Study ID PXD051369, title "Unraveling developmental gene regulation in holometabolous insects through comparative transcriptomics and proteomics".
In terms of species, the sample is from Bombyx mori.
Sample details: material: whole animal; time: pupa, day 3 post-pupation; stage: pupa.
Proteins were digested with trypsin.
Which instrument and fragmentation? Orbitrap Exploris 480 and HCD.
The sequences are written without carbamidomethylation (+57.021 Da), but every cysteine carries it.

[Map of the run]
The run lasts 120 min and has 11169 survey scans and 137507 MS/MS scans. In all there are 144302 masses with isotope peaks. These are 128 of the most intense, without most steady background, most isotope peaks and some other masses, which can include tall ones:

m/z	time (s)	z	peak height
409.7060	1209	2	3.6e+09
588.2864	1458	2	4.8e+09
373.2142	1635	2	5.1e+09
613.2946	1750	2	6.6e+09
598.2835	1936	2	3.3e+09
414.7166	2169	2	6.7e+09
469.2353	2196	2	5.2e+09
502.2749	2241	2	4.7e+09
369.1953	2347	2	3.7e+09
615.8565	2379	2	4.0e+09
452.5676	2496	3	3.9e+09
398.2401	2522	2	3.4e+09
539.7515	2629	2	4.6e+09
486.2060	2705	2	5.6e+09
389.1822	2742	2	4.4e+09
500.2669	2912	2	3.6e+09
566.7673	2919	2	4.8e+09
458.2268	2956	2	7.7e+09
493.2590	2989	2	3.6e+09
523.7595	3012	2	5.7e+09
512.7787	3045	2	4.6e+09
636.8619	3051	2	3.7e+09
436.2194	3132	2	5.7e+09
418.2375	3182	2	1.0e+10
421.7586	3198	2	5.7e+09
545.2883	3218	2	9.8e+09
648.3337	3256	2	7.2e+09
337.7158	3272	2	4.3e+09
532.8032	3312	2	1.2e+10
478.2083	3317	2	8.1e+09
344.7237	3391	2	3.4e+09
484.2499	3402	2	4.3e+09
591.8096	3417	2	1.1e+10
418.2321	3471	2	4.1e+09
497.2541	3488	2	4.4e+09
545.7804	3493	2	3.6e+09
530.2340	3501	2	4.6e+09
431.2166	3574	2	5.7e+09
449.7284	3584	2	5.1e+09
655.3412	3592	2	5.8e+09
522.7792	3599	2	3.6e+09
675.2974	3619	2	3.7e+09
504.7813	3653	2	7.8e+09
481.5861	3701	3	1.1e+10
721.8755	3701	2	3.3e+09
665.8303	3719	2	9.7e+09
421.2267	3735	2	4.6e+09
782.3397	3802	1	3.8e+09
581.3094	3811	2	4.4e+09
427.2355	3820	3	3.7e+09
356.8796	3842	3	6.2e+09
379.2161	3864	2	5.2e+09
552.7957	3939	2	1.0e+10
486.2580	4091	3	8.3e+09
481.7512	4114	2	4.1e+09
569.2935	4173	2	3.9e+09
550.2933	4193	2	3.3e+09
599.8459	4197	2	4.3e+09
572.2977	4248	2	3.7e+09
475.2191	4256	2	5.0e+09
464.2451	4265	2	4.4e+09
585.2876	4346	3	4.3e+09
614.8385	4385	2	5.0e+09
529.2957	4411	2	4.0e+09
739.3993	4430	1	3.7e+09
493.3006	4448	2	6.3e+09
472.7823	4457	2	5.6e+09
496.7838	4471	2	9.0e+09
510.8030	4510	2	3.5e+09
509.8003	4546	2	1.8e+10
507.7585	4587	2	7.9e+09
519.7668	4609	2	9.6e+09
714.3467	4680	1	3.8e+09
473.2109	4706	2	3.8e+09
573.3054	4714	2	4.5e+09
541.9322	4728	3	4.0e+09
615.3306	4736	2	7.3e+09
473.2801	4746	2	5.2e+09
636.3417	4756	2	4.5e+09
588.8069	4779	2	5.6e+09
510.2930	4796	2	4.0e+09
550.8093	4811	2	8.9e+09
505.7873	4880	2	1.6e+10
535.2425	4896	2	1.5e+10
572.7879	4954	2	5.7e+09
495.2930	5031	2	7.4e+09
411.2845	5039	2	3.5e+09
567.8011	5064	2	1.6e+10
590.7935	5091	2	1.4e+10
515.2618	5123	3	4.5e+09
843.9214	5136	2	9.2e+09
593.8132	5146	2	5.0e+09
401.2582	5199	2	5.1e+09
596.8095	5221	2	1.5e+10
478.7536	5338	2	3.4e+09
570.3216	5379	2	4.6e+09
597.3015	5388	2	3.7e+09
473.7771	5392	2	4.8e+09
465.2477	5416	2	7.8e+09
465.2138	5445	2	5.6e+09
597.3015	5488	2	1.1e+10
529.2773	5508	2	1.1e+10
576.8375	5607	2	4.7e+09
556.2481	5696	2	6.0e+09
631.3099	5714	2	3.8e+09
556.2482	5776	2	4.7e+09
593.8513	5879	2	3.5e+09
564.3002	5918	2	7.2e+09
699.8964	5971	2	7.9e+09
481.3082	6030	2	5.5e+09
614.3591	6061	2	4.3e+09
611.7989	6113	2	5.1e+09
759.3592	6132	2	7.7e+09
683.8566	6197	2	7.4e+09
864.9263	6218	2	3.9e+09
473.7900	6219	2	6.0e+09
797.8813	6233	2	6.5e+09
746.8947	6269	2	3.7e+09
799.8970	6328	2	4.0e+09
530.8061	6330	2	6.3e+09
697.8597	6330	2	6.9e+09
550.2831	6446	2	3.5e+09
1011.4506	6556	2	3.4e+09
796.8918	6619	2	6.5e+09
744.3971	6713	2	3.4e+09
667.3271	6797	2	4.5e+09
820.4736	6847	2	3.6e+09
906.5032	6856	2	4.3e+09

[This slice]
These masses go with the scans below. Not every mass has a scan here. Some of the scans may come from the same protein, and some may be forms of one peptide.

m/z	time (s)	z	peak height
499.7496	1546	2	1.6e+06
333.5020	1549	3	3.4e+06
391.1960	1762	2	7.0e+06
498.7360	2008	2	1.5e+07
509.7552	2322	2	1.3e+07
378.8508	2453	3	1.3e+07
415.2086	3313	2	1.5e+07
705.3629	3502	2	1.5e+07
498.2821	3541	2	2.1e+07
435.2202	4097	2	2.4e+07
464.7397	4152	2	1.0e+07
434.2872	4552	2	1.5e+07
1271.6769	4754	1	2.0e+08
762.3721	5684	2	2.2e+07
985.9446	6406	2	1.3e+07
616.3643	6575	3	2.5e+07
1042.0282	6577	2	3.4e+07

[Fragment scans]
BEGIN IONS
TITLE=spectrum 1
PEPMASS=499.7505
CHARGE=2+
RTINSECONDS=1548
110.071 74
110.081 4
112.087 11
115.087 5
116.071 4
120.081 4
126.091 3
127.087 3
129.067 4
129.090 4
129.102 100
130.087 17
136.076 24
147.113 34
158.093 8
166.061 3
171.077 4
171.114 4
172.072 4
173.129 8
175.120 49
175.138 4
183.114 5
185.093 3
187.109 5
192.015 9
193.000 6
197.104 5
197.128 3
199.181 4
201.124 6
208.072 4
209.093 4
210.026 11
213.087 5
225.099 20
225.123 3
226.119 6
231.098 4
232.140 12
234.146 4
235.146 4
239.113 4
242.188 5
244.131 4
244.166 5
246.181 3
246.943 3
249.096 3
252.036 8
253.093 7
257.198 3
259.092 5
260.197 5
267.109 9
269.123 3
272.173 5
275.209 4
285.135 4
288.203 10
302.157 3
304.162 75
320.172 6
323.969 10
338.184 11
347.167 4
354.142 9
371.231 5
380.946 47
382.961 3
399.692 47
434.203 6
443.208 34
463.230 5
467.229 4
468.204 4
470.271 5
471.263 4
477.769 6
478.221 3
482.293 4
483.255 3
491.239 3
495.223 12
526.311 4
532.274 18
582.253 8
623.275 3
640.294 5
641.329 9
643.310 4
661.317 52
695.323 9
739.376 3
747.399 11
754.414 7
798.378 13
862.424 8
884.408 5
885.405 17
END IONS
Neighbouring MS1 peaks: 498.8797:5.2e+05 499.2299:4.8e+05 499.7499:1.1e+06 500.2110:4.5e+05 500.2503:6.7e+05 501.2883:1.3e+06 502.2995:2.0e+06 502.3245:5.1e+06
Fragment assignments: 175.120 (y1 +R), 304.162 (y2 +E), 532.274 (y4 +LD), 661.317 (y5 +E), 798.378 (y6 +H), 399.692 (y6²⁺), 885.405 (y7 +S), 443.208 (y7²⁺), 201.124 (b2 +IS), 338.184 (b3 +H), 467.229 (b4 +E), 158.093 (y1-NH3), 643.310 (y5-H2O), 434.203 (y7-H2O²⁺), 183.114 (b2-H2O), 320.172 (b3-H2O), 173.129 (a2), 491.239 (parent-NH3²⁺), 197.104 (int(SH-CO)), 225.099 (int(SH)), 239.113 (int(HE-CO)), 267.109 (int(HE)), 354.142 (int(SHE)), 495.223 (int(HELD)), 110.071 (imm. H), 112.087 (imm. R-NH3)
Proposed sequence: ISHELDER
Confidence in the match: 99%
From: RNA-binding protein spenito (A0A8R2DN63)

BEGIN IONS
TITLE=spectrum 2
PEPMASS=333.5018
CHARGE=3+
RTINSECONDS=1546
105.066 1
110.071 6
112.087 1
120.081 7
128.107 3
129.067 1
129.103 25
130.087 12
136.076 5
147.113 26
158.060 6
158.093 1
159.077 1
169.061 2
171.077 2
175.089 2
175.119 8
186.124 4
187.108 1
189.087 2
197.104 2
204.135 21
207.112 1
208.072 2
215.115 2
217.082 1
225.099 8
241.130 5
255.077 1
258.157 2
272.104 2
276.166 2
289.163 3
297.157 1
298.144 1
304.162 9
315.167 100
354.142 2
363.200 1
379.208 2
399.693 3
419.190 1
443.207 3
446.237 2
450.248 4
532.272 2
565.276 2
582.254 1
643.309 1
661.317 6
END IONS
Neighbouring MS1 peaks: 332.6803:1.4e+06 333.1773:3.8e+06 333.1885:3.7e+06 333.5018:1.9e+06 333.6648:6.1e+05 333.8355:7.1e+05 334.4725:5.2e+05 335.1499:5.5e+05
Same neutral mass as scan 1, in a different charge state and at about the same time. Shared peaks include that scan's y1, y2, y4, y5, y6²⁺ and y7²⁺.
Fragment assignments: 175.119 (y1 +R), 304.162 (y2 +E), 419.190 (y3 +D), 532.272 (y4 +L), 661.317 (y5 +E), 399.693 (y6²⁺ +H), 443.207 (y7²⁺ +S), 158.093 (y1-NH3), 643.309 (y5-H2O), 110.071 (imm. H), 112.087 (imm. R-NH3)
Proposed sequence: ISHELDER
Confidence in the match: 90%
From: RNA-binding protein spenito (A0A8R2DN63)

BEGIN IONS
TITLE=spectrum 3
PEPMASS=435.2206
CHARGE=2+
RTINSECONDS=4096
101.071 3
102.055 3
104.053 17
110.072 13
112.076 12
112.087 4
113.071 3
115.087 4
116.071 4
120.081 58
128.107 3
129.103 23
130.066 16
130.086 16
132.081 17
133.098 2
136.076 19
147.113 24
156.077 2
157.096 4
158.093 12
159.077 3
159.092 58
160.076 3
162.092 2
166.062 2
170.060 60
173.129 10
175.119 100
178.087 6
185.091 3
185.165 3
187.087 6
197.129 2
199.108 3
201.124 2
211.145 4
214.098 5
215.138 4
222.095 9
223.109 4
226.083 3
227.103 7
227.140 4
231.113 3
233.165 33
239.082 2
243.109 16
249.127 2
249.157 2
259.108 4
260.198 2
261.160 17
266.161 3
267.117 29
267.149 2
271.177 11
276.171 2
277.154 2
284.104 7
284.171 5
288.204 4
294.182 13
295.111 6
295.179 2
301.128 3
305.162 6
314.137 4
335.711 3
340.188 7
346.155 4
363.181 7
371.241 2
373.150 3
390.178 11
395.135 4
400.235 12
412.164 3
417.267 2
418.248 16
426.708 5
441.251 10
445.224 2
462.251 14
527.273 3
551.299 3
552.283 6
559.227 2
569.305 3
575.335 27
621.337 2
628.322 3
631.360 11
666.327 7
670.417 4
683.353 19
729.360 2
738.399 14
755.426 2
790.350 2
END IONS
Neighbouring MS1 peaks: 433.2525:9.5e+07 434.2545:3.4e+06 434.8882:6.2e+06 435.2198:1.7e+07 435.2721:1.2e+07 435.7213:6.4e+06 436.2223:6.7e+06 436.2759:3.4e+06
Fragment assignments: 175.119 (y1 +R), 363.181 (y3 +GM), 462.251 (y4 +V), 575.335 (y5 +L), 738.399 (y6 +Y), 295.111 (b2 +MY), 158.093 (y1-NH3), 346.155 (y3-NH3), 445.224 (y4-NH3), 267.117 (a2), 426.708 (parent-NH3²⁺), 104.053 (imm. M), 112.087 (imm. R-NH3), 136.076 (imm. Y)
Proposed sequence: MYLVGMR
Confidence in the match: 85%
From: ABC-type glutathione-S-conjugate transporter (A0A8R2R182)

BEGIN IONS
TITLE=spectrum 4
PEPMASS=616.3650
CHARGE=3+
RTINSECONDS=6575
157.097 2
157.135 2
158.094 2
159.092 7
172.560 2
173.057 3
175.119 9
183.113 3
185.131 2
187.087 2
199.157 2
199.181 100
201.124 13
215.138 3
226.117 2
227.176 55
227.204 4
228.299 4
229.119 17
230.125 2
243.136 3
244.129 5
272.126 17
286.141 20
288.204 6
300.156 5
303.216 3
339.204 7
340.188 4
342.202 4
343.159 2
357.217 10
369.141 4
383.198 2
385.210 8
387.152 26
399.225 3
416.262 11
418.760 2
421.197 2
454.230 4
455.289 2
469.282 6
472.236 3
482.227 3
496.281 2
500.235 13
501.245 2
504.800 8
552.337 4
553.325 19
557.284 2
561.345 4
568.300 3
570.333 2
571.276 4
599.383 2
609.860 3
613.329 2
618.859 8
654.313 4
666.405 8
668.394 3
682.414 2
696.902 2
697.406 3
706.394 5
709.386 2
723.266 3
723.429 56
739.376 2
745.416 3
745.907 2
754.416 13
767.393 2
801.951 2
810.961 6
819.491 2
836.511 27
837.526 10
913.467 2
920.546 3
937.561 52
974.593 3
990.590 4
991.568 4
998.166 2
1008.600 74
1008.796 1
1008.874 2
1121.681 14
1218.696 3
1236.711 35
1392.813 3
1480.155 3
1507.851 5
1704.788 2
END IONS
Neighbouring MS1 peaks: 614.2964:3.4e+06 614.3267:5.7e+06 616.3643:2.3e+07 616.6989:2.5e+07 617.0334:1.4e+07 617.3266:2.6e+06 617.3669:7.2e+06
Fragment assignments: 175.119 (y1 +R), 288.204 (y2 +L), 416.262 (y3 +Q), 553.325 (y4 +H), 666.405 (y5 +L), 723.429 (y6 +G), 836.511 (y7 +L), 418.760 (y7²⁺), 937.561 (y8 +T), 469.282 (y8²⁺), 1008.600 (y9 +A), 504.800 (y9²⁺), 1121.681 (y10 +I), 561.345 (y10²⁺), 1236.711 (y11 +D), 618.859 (y11²⁺), 668.394 (y12²⁺ +V), 1392.813 (y13 +G), 696.902 (y13²⁺), 754.416 (y14²⁺ +D), 810.961 (y15²⁺ +I), 227.176 (b2 +IL), 455.289 (b4 +ID), 158.094 (y1-NH3), 819.491 (y7-NH3), 990.590 (y9-H2O), 991.568 (y9-NH3), 552.337 (y10-H2O²⁺), 1218.696 (y11-H2O), 609.860 (y11-H2O²⁺), 745.416 (y14-H2O²⁺), 745.907 (y14-NH3²⁺), 801.951 (y15-H2O²⁺), 199.181 (a2), 157.097 (int(GV)), 173.057 (int(DG)), 201.124 (int(ID-CO)), 215.138 (int(TL)), 229.119 (int(ID)), 272.126 (int(DGV)), 286.141 (int(IDG)), 300.156 (int(DIA)), 342.202 (int(LID)), 385.210 (int(IDGV)), 387.152 (int(DGVD)), 399.225 (int(LIDG)), 697.406 (y13²⁺+i)
Proposed sequence: ILIDGVDIATLGLHQLR
Confidence in the match: 99%
From: ABC-type glutathione-S-conjugate transporter (A0A8R2R182)

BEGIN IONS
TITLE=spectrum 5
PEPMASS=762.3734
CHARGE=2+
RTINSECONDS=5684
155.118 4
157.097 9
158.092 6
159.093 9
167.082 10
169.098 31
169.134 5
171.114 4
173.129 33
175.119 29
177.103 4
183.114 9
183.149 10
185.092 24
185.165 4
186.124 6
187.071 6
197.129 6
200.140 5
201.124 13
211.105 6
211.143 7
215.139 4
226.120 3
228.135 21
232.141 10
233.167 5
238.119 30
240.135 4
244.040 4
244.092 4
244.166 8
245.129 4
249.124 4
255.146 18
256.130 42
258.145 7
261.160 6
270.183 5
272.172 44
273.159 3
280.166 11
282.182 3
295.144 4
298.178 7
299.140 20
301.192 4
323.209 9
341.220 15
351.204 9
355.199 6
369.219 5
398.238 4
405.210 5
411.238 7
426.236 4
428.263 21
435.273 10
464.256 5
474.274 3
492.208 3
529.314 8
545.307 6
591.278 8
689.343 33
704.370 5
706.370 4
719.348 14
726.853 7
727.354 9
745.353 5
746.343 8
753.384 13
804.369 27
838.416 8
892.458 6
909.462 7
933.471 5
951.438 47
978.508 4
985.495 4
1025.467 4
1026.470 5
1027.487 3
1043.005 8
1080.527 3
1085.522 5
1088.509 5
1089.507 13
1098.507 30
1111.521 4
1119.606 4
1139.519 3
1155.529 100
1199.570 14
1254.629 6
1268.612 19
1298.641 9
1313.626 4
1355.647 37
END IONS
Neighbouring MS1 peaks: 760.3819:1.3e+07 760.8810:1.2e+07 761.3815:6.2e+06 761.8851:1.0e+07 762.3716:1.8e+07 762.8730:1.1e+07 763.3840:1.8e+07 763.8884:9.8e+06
Fragment assignments: 175.119 (y1 +R), 232.141 (y2 +G), 428.263 (y4 +PV), 529.314 (y5 +T), 689.343 (y6 +C), 804.369 (y7 +D), 951.438 (y8 +F), 1098.507 (y9 +F), 1155.529 (y10 +G), 1268.612 (y11 +I), 1355.647 (y12 +S), 726.853 (y13²⁺ +P), 169.098 (b2 +AP), 256.130 (b3 +S), 369.219 (b4 +I), 426.236 (b5 +G), 158.092 (y1-NH3), 411.238 (y4-NH3), 238.119 (b3-H2O), 351.204 (b4-H2O), 228.135 (a3), 341.220 (a4), 398.238 (a5), 157.097 (int(VG)), 167.082 (int(PS-H2O)), 169.134 (int(PV-CO)), 171.114 (int(IG)), 173.129 (int(SI-CO)), 183.114 (int(SI-H2O)), 185.092 (int(PS)), 197.129 (int(PV)), 201.124 (int(SI)), 240.135 (int(SIG-H2O)), 258.145 (int(SIG)), 280.166 (int(PSI-H2O)), 295.144 (int(FF)), 298.178 (int(PSI)), 355.199 (int(PSIG)), 727.354 (y13²⁺+i)
Proposed sequence: APSIGFFDCTPVGR
Confidence in the match: 99%
From: ABC-type glutathione-S-conjugate transporter (A0A8R2R182)

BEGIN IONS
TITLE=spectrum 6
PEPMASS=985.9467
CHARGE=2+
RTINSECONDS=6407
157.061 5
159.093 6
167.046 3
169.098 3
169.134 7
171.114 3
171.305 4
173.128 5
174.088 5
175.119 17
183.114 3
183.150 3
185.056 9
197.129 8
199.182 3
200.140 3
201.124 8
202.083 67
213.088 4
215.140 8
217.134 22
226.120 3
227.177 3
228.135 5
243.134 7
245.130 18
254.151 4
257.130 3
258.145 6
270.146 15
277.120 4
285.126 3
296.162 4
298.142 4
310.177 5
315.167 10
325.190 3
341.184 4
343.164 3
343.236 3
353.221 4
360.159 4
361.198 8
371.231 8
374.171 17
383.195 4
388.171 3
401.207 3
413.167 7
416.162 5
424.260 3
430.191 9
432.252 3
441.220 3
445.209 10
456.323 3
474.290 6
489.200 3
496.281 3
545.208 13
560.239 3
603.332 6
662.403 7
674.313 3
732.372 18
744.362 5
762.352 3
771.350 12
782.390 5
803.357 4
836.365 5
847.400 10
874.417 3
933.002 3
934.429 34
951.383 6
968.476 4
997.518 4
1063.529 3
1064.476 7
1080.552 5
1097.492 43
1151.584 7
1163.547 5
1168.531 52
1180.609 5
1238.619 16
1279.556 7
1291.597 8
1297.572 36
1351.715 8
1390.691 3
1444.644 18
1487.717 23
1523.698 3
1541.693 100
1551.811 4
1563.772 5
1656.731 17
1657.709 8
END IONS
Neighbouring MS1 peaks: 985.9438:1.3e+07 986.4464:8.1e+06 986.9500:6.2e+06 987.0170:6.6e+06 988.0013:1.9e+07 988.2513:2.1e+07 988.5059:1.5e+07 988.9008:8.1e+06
Fragment assignments: 175.119 (y1 +R), 361.198 (y2 +W), 474.290 (y3 +I), 603.332 (y4 +E), 732.372 (y5 +E), 847.400 (y6 +D), 934.429 (y7 +S), 1097.492 (y8 +Y), 1168.531 (y9 +A), 1297.572 (y10 +E), 1444.644 (y11 +F), 1541.693 (y12 +P), 771.350 (y12²⁺), 1656.731 (y13 +D), 202.083 (b2 +SN), 315.167 (b3 +L), 430.191 (b4 +D), 674.313 (b6 +PF), 803.357 (b7 +E), 1279.556 (y10-H2O), 1523.698 (y12-H2O), 762.352 (y12-H2O²⁺), 185.056 (b2-NH3), 298.142 (b3-NH3), 413.167 (b4-NH3), 174.088 (a2), 200.140 (int(NL-CO)), 213.088 (int(DP)), 215.140 (int(EI-CO)), 217.134 (int(PF-CO)), 228.135 (int(NL)), 243.134 (int(EI)), 245.130 (int(PF)), 277.120 (int(FE)), 343.164 (int(NLD)), 360.159 (int(DPF)), 374.171 (int(PFE)), 445.209 (int(PFEA)), 489.200 (int(DPFE)), 159.093 (imm. W)
Proposed sequence: SNLDPFEAYSDEEIWR
Confidence in the match: 99%
From: ABC-type glutathione-S-conjugate transporter (A0A8R2R182)

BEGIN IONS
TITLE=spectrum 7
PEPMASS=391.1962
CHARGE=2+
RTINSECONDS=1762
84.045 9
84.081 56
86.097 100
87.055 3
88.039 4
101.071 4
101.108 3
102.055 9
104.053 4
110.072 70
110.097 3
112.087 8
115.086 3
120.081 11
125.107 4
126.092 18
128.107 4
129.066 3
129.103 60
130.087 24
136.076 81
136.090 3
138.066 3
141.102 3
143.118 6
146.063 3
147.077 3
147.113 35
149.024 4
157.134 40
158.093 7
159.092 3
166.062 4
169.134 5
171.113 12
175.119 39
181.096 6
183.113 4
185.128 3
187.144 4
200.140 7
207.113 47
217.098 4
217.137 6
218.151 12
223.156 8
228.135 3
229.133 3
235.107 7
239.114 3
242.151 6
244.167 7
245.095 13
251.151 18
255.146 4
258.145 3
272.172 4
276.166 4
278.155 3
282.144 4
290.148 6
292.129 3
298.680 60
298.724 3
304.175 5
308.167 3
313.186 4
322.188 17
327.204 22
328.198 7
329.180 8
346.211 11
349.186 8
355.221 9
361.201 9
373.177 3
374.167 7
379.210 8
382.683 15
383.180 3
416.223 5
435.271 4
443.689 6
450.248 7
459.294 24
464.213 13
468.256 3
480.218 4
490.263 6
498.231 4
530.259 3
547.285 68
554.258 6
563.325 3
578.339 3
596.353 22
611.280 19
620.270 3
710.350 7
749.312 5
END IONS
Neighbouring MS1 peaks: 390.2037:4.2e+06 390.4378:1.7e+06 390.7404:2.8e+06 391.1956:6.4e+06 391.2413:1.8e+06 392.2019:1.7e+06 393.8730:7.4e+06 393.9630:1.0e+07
Fragment assignments: 175.119 (y1 +R), 290.148 (y2 +D), 490.263 (y4 +VT), 547.285 (y5 +G), 710.350 (y6 +Y), 235.107 (b2 +AY), 292.129 (b3 +G), 158.093 (y1-NH3), 374.167 (y3-NH3), 530.259 (y5-NH3), 217.098 (b2-H2O), 207.113 (a2), 382.683 (parent-NH3²⁺), 258.145 (int(GVT)), 88.039 (imm. D), 112.087 (imm. R-NH3), 136.076 (imm. Y)
Proposed sequence: AYGVTDR
Confidence in the match: 60%
From: ABC-type glutathione-S-conjugate transporter (A0A8R2R182), if the peptide is right
Likely interfering peptide: ALHLQAK, 2+, precursor 390.74. Ions: 147.113 (y1), 185.128 (b2), 218.151 (y2), 322.188 (b3), 346.211 (y3), 435.271 (b4), 459.294 (y4), 596.353 (y5)

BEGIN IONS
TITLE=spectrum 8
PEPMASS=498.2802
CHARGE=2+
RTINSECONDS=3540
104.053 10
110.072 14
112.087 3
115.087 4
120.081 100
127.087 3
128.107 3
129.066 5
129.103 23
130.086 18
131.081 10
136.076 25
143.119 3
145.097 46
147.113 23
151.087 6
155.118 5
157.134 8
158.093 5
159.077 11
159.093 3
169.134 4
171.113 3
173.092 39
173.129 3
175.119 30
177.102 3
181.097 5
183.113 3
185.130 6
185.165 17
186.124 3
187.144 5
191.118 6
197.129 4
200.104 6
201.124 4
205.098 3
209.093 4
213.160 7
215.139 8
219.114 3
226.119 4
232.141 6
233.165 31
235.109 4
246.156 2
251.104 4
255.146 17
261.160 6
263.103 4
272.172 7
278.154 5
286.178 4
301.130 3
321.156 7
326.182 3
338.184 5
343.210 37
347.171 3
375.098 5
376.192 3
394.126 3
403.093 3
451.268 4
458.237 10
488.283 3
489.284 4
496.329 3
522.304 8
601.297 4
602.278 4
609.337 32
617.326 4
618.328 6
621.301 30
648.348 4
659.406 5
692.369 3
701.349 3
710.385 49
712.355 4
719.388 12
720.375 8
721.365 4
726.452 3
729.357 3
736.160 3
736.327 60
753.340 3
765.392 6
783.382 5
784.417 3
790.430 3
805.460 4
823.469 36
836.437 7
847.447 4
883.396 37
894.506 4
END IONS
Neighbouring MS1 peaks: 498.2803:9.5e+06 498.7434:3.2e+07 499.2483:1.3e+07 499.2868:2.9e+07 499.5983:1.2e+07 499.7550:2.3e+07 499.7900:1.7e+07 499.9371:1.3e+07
Fragment assignments: 175.119 (y1 +R), 338.184 (y2 +Y), 451.268 (y3 +I), 522.304 (y4 +A), 609.337 (y5 +S), 710.385 (y6 +T), 823.469 (y7 +L), 894.506 (y8 +A), 173.092 (b2 +TA), 286.178 (b3 +L), 158.093 (y1-NH3), 321.156 (y2-NH3), 692.369 (y6-H2O), 805.460 (y7-H2O), 145.097 (a2), 112.087 (imm. R-NH3), 136.076 (imm. Y)
Proposed sequence: TALTSAIYR
Confidence in the match: 99%
From: ABC-type glutathione-S-conjugate transporter (A0A8R2R182)

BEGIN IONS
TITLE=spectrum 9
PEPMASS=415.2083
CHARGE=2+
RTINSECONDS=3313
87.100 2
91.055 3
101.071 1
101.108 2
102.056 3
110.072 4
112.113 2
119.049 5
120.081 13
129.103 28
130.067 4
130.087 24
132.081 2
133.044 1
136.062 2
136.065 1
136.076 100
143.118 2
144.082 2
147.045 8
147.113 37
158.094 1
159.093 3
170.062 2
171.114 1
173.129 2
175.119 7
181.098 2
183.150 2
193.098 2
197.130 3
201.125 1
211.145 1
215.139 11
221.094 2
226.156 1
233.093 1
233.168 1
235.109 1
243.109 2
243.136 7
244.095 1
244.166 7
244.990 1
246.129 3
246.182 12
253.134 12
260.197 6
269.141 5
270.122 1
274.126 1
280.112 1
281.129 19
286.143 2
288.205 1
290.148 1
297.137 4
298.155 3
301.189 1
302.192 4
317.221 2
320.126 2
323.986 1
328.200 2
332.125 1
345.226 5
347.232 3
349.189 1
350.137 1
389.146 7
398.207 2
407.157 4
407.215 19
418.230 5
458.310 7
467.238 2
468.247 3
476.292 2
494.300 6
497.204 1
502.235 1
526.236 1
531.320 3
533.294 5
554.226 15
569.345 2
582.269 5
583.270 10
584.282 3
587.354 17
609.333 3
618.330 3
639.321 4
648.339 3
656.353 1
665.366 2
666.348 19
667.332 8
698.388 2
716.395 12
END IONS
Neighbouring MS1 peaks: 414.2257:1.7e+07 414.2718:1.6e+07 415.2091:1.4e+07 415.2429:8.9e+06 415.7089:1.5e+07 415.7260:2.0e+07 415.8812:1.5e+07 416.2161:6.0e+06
Fragment assignments: 147.113 (y1 +K), 260.197 (y2 +I), 347.232 (y3 +S), 494.300 (y4 +F), 609.333 (y5 +D), 666.348 (y6 +G), 221.094 (b2 +YG), 129.103 (y1-H2O), 130.087 (y1-NH3), 476.292 (y4-H2O), 648.339 (y6-H2O), 193.098 (a2), 320.126 (int(GDF)), 332.125 (int(DFS-H2O)), 350.137 (int(DFS)), 407.157 (int(GDFS)), 101.108 (imm. K), 120.081 (imm. F), 136.076 (imm. Y)
Proposed sequence: YGDFSIK
Confidence in the match: 99%
From: RNA-binding protein spenito (A0A8R2DN63)

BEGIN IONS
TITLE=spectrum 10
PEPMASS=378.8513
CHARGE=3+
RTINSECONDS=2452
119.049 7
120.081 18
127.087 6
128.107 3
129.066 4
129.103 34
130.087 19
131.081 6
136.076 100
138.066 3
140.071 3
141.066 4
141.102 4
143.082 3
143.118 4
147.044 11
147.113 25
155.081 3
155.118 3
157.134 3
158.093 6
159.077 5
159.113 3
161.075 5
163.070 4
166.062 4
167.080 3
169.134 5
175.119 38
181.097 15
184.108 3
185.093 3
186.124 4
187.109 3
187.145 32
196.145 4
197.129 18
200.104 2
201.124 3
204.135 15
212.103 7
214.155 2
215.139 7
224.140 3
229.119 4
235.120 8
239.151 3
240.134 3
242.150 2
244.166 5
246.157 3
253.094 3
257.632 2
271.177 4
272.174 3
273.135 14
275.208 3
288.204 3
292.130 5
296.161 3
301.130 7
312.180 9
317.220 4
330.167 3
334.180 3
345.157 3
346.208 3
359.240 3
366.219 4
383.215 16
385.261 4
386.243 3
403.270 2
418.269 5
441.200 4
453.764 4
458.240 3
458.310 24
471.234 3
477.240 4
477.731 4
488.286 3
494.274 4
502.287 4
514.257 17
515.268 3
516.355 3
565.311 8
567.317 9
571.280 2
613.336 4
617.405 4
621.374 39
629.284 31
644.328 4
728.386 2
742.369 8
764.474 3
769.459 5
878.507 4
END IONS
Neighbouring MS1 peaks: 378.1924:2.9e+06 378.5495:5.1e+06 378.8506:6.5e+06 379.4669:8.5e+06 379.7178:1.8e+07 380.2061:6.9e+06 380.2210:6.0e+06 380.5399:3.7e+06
Fragment assignments: 175.119 (y1 +R), 312.180 (y2 +H), 383.215 (y3 +A), 514.257 (y4 +M), 257.632 (y4²⁺), 629.284 (y5 +D), 742.369 (y6 +L), 292.130 (b2 +YQ), 158.093 (y1-NH3), 477.240 (y8-H2O²⁺), 477.731 (y8-NH3²⁺), 330.167 (int(TLD)), 136.076 (imm. Y)
Proposed sequence: YQTLDMAHR
Confidence in the match: 99%
From: RNA-binding protein spenito (A0A8R2DN63)

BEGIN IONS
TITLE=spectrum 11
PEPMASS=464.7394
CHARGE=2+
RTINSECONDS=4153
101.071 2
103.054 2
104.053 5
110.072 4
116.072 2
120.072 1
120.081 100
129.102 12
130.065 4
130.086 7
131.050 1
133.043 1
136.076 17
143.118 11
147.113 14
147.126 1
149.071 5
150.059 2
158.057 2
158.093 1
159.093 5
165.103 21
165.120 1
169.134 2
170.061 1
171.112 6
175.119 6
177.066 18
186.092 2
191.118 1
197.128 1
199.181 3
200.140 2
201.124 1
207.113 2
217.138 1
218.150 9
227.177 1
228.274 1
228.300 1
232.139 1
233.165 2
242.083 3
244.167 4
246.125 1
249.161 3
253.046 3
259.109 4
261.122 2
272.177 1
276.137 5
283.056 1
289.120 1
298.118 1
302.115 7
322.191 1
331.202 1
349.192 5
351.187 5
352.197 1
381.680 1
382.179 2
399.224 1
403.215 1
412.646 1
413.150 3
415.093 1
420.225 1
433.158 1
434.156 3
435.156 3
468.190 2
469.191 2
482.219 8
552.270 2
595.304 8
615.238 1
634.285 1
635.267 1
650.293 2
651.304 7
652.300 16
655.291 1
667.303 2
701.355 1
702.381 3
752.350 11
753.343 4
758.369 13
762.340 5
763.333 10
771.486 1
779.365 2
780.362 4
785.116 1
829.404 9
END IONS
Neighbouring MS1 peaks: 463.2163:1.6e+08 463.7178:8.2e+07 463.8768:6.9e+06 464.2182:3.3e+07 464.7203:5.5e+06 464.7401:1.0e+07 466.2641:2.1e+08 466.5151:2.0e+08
Fragment assignments: 175.119 (y1 +R), 322.191 (y2 +F), 482.219 (y3 +C), 595.304 (y4 +I), 758.369 (y5 +Y), 829.404 (y6 +A), 171.112 (b2 +VA), 158.093 (y1-NH3), 143.118 (a2), 120.081 (imm. F), 133.043 (imm. C(cam)), 136.076 (imm. Y)
Proposed sequence: VAYICFR
Confidence in the match: 99%
From: RNA-binding protein spenito (A0A8R2DN63)

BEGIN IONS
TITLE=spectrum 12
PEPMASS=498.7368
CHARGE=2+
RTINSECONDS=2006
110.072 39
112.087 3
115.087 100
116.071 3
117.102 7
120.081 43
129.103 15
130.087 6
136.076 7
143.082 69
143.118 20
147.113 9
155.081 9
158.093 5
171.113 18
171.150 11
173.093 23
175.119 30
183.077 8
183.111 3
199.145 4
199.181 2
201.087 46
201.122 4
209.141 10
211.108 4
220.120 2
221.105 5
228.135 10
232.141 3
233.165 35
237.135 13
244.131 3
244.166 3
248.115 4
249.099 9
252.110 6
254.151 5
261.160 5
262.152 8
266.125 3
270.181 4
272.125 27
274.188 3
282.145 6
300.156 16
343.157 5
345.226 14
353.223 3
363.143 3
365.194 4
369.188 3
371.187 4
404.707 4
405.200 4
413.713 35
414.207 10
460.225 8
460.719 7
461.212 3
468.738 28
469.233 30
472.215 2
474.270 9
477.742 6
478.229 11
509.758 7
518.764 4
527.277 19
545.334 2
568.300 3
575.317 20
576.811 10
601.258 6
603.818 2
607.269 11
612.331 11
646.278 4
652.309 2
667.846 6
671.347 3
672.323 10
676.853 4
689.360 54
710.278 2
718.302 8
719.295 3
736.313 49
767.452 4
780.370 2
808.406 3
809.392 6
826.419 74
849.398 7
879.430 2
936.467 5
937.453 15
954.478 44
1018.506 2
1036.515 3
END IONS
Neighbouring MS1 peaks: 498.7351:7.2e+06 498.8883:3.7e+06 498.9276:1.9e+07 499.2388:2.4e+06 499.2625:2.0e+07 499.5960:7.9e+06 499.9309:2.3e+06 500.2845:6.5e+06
Fragment assignments: 175.119 (y1 +R), 262.152 (y2 +S), 478.229 (y4 +SE), 607.269 (y5 +E), 736.313 (y6 +E), 849.398 (y7 +I), 261.160 (b2 +FI), 158.093 (y1-NH3), 718.302 (y6-H2O), 233.165 (a2), 112.087 (imm. R-NH3), 120.081 (imm. F)
Proposed sequence: FIEESESR
Confidence in the match: 99%
From: ABC-type glutathione-S-conjugate transporter (A0A8R2R182)
Likely interfering peptide: AAEAVVQHNTEAVR, 3+, precursor 498.93. Ions: 143.082 (b2), 272.125 (b3), 274.188 (y2), 345.226 (y3), 474.270 (y4), 575.317 (y5), 689.360 (y6), 826.419 (y7), 954.478 (y8)

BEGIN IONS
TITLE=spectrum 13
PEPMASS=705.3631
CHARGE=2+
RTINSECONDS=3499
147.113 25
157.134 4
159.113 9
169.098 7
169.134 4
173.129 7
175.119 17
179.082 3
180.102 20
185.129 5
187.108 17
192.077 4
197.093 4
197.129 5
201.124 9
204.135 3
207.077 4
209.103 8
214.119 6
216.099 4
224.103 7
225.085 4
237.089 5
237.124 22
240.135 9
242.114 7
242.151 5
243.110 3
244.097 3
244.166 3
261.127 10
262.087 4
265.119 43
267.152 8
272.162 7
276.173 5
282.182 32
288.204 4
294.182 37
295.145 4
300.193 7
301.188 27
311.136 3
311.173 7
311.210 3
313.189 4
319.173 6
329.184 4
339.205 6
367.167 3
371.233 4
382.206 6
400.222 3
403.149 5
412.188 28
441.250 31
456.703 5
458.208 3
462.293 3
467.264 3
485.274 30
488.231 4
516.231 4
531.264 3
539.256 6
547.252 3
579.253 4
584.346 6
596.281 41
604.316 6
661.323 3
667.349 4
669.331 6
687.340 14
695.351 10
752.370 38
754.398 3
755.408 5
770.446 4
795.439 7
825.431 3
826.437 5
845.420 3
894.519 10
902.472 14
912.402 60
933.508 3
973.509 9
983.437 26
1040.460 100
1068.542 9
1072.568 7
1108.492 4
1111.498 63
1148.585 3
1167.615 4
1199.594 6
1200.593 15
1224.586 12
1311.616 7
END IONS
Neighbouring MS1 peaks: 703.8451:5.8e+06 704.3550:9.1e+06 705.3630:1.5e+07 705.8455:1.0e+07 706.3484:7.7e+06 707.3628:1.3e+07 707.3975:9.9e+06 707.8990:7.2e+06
Fragment assignments: none made
Proposed sequence: no confident match

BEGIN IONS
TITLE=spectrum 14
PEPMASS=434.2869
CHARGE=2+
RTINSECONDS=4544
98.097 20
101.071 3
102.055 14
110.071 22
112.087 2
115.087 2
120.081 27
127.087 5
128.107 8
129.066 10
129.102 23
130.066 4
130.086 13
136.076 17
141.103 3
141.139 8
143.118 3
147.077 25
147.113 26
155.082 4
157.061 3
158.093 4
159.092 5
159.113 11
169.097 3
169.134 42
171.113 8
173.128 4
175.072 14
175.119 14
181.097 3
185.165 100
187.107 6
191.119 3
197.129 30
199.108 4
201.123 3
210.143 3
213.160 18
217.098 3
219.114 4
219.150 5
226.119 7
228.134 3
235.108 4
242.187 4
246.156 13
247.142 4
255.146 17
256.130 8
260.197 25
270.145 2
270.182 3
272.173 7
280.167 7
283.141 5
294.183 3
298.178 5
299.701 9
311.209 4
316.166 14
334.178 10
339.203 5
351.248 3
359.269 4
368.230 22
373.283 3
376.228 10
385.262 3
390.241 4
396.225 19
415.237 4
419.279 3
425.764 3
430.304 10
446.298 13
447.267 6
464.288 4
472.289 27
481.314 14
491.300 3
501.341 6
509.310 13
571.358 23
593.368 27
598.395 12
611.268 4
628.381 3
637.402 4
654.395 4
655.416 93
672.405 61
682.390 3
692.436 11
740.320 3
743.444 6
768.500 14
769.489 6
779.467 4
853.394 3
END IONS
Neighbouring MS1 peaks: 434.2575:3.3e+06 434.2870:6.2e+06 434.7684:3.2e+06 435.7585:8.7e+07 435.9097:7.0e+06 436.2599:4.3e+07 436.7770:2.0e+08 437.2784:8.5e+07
Fragment assignments: 147.113 (y1 +K), 260.197 (y2 +L), 373.283 (y3 +L), 430.304 (y4 +G), 501.341 (y5 +A), 598.395 (y6 +P), 299.701 (y6²⁺), 655.416 (y7 +G), 768.500 (y8 +I), 213.160 (b2 +VI), 270.182 (b3 +G), 129.102 (y1-H2O), 130.086 (y1-NH3), 185.165 (a2), 242.187 (a3), 226.119 (int(GPA)), 283.141 (int(GPAG)), 339.203 (int(IGPA))
Proposed sequence: VIGPAGLLK
Confidence in the match: 99%
From: ABC-type glutathione-S-conjugate transporter (A0A8R2R182)

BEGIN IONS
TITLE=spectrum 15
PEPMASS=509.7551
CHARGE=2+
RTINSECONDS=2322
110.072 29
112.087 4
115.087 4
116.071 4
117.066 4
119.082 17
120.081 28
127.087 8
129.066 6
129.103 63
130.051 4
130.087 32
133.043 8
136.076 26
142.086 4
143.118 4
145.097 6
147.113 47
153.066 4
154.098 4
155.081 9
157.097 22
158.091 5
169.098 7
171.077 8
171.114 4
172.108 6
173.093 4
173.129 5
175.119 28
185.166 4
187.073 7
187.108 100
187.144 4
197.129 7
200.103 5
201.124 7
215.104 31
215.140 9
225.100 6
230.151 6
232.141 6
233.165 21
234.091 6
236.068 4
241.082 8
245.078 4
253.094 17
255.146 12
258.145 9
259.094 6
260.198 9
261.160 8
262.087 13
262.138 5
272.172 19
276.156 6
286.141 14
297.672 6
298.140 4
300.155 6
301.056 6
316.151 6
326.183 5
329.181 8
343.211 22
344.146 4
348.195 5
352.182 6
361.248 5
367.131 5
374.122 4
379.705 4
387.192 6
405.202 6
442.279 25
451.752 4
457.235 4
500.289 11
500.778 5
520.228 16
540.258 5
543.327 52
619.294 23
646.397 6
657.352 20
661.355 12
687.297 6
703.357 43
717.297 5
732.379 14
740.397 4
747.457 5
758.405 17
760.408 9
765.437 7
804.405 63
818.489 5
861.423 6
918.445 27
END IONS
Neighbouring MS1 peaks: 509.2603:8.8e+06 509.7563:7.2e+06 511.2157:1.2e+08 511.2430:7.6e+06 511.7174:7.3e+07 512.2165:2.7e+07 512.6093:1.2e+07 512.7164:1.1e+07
Fragment assignments: 175.119 (y1 +R), 272.172 (y2 +P), 343.211 (y3 +A), 442.279 (y4 +V), 543.327 (y5 +T), 703.357 (y6 +C), 352.182 (y6²⁺), 804.405 (y7 +T), 215.104 (b2 +DV), 316.151 (b3 +T), 158.091 (y1-NH3), 255.146 (y2-NH3), 326.183 (y3-NH3), 298.140 (b3-H2O), 187.108 (a2), 112.087 (imm. R-NH3), 133.043 (imm. C(cam))
Proposed sequence: DVTCTVAPR
Confidence in the match: 99%
From: ABC-type glutathione-S-conjugate transporter (A0A8R2R182)

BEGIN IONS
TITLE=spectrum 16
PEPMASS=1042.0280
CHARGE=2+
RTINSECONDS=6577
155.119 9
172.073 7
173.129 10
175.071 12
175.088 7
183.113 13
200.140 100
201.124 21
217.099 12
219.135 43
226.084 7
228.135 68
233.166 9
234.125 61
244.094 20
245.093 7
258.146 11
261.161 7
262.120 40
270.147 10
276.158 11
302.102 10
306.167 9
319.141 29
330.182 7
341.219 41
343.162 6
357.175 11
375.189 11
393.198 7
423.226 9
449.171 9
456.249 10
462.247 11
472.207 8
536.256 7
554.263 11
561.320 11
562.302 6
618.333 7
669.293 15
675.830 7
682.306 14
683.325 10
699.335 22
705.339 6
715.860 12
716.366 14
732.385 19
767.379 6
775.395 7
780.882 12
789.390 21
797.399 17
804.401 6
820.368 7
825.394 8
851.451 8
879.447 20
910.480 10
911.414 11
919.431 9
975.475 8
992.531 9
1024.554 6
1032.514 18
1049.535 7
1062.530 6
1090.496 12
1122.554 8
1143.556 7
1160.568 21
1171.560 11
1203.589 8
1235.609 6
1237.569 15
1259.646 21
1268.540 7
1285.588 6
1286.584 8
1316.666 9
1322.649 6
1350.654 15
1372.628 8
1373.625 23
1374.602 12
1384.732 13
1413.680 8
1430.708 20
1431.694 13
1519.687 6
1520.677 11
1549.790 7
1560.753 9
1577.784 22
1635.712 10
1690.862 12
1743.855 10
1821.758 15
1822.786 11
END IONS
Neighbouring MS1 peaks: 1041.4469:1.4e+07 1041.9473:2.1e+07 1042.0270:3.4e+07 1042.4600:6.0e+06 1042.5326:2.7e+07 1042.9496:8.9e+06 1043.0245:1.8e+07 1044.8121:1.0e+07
Fragment assignments: none made
Proposed sequence: unidentified
Some peaks fit a peptide that may have been co-isolated: NFGEDFSDEMLKDMFEK, 2+, precursor 1041.45. Ions: 262.120 (b2), 276.158 (y2), 319.141 (b3), 423.226 (y3), 554.263 (y4), 669.293 (y5), 1285.588 (y10), 1519.687 (y12)

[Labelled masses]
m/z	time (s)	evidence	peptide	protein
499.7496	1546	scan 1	ISHELDER	RNA-binding protein spenito (A0A8R2DN63)
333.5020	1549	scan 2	ISHELDER	RNA-binding protein spenito (A0A8R2DN63)
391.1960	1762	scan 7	AYGVTDR (uncertain)	ABC-type glutathione-S-conjugate transporter (A0A8R2R182), if the peptide is right
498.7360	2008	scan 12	FIEESESR	ABC-type glutathione-S-conjugate transporter (A0A8R2R182)
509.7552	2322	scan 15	DVTCTVAPR	ABC-type glutathione-S-conjugate transporter (A0A8R2R182)
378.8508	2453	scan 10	YQTLDMAHR	RNA-binding protein spenito (A0A8R2DN63)
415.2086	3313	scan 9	YGDFSIK	RNA-binding protein spenito (A0A8R2DN63)
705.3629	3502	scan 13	unlabelled	-
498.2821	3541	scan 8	TALTSAIYR	ABC-type glutathione-S-conjugate transporter (A0A8R2R182)
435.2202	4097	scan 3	MYLVGMR	ABC-type glutathione-S-conjugate transporter (A0A8R2R182)
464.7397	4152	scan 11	VAYICFR	RNA-binding protein spenito (A0A8R2DN63)
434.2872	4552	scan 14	VIGPAGLLK	ABC-type glutathione-S-conjugate transporter (A0A8R2R182)
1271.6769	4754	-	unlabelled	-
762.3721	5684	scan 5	APSIGFFDCTPVGR	ABC-type glutathione-S-conjugate transporter (A0A8R2R182)
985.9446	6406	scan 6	SNLDPFEAYSDEEIWR	ABC-type glutathione-S-conjugate transporter (A0A8R2R182)
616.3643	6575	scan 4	ILIDGVDIATLGLHQLR	ABC-type glutathione-S-conjugate transporter (A0A8R2R182)
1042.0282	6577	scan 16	unlabelled	-

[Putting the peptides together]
- Scans 1, 2, 9, 10 and 11: 4 peptides of RNA-binding protein spenito (A0A8R2DN63). These scans cover residues 120-141 and 344-352 of its 748 residues.
- Scans 3, 4, 5, 6, 8, 12, 14 and 15: 8 peptides of ABC-type glutathione-S-conjugate transporter (A0A8R2R182). These scans cover residues 374-380, 383-391, 793-801, 1043-1056, 1236-1243, 1372-1380, 1411-1427 and 1446-1461 of its 1593 residues. Scan 7 may belong here too.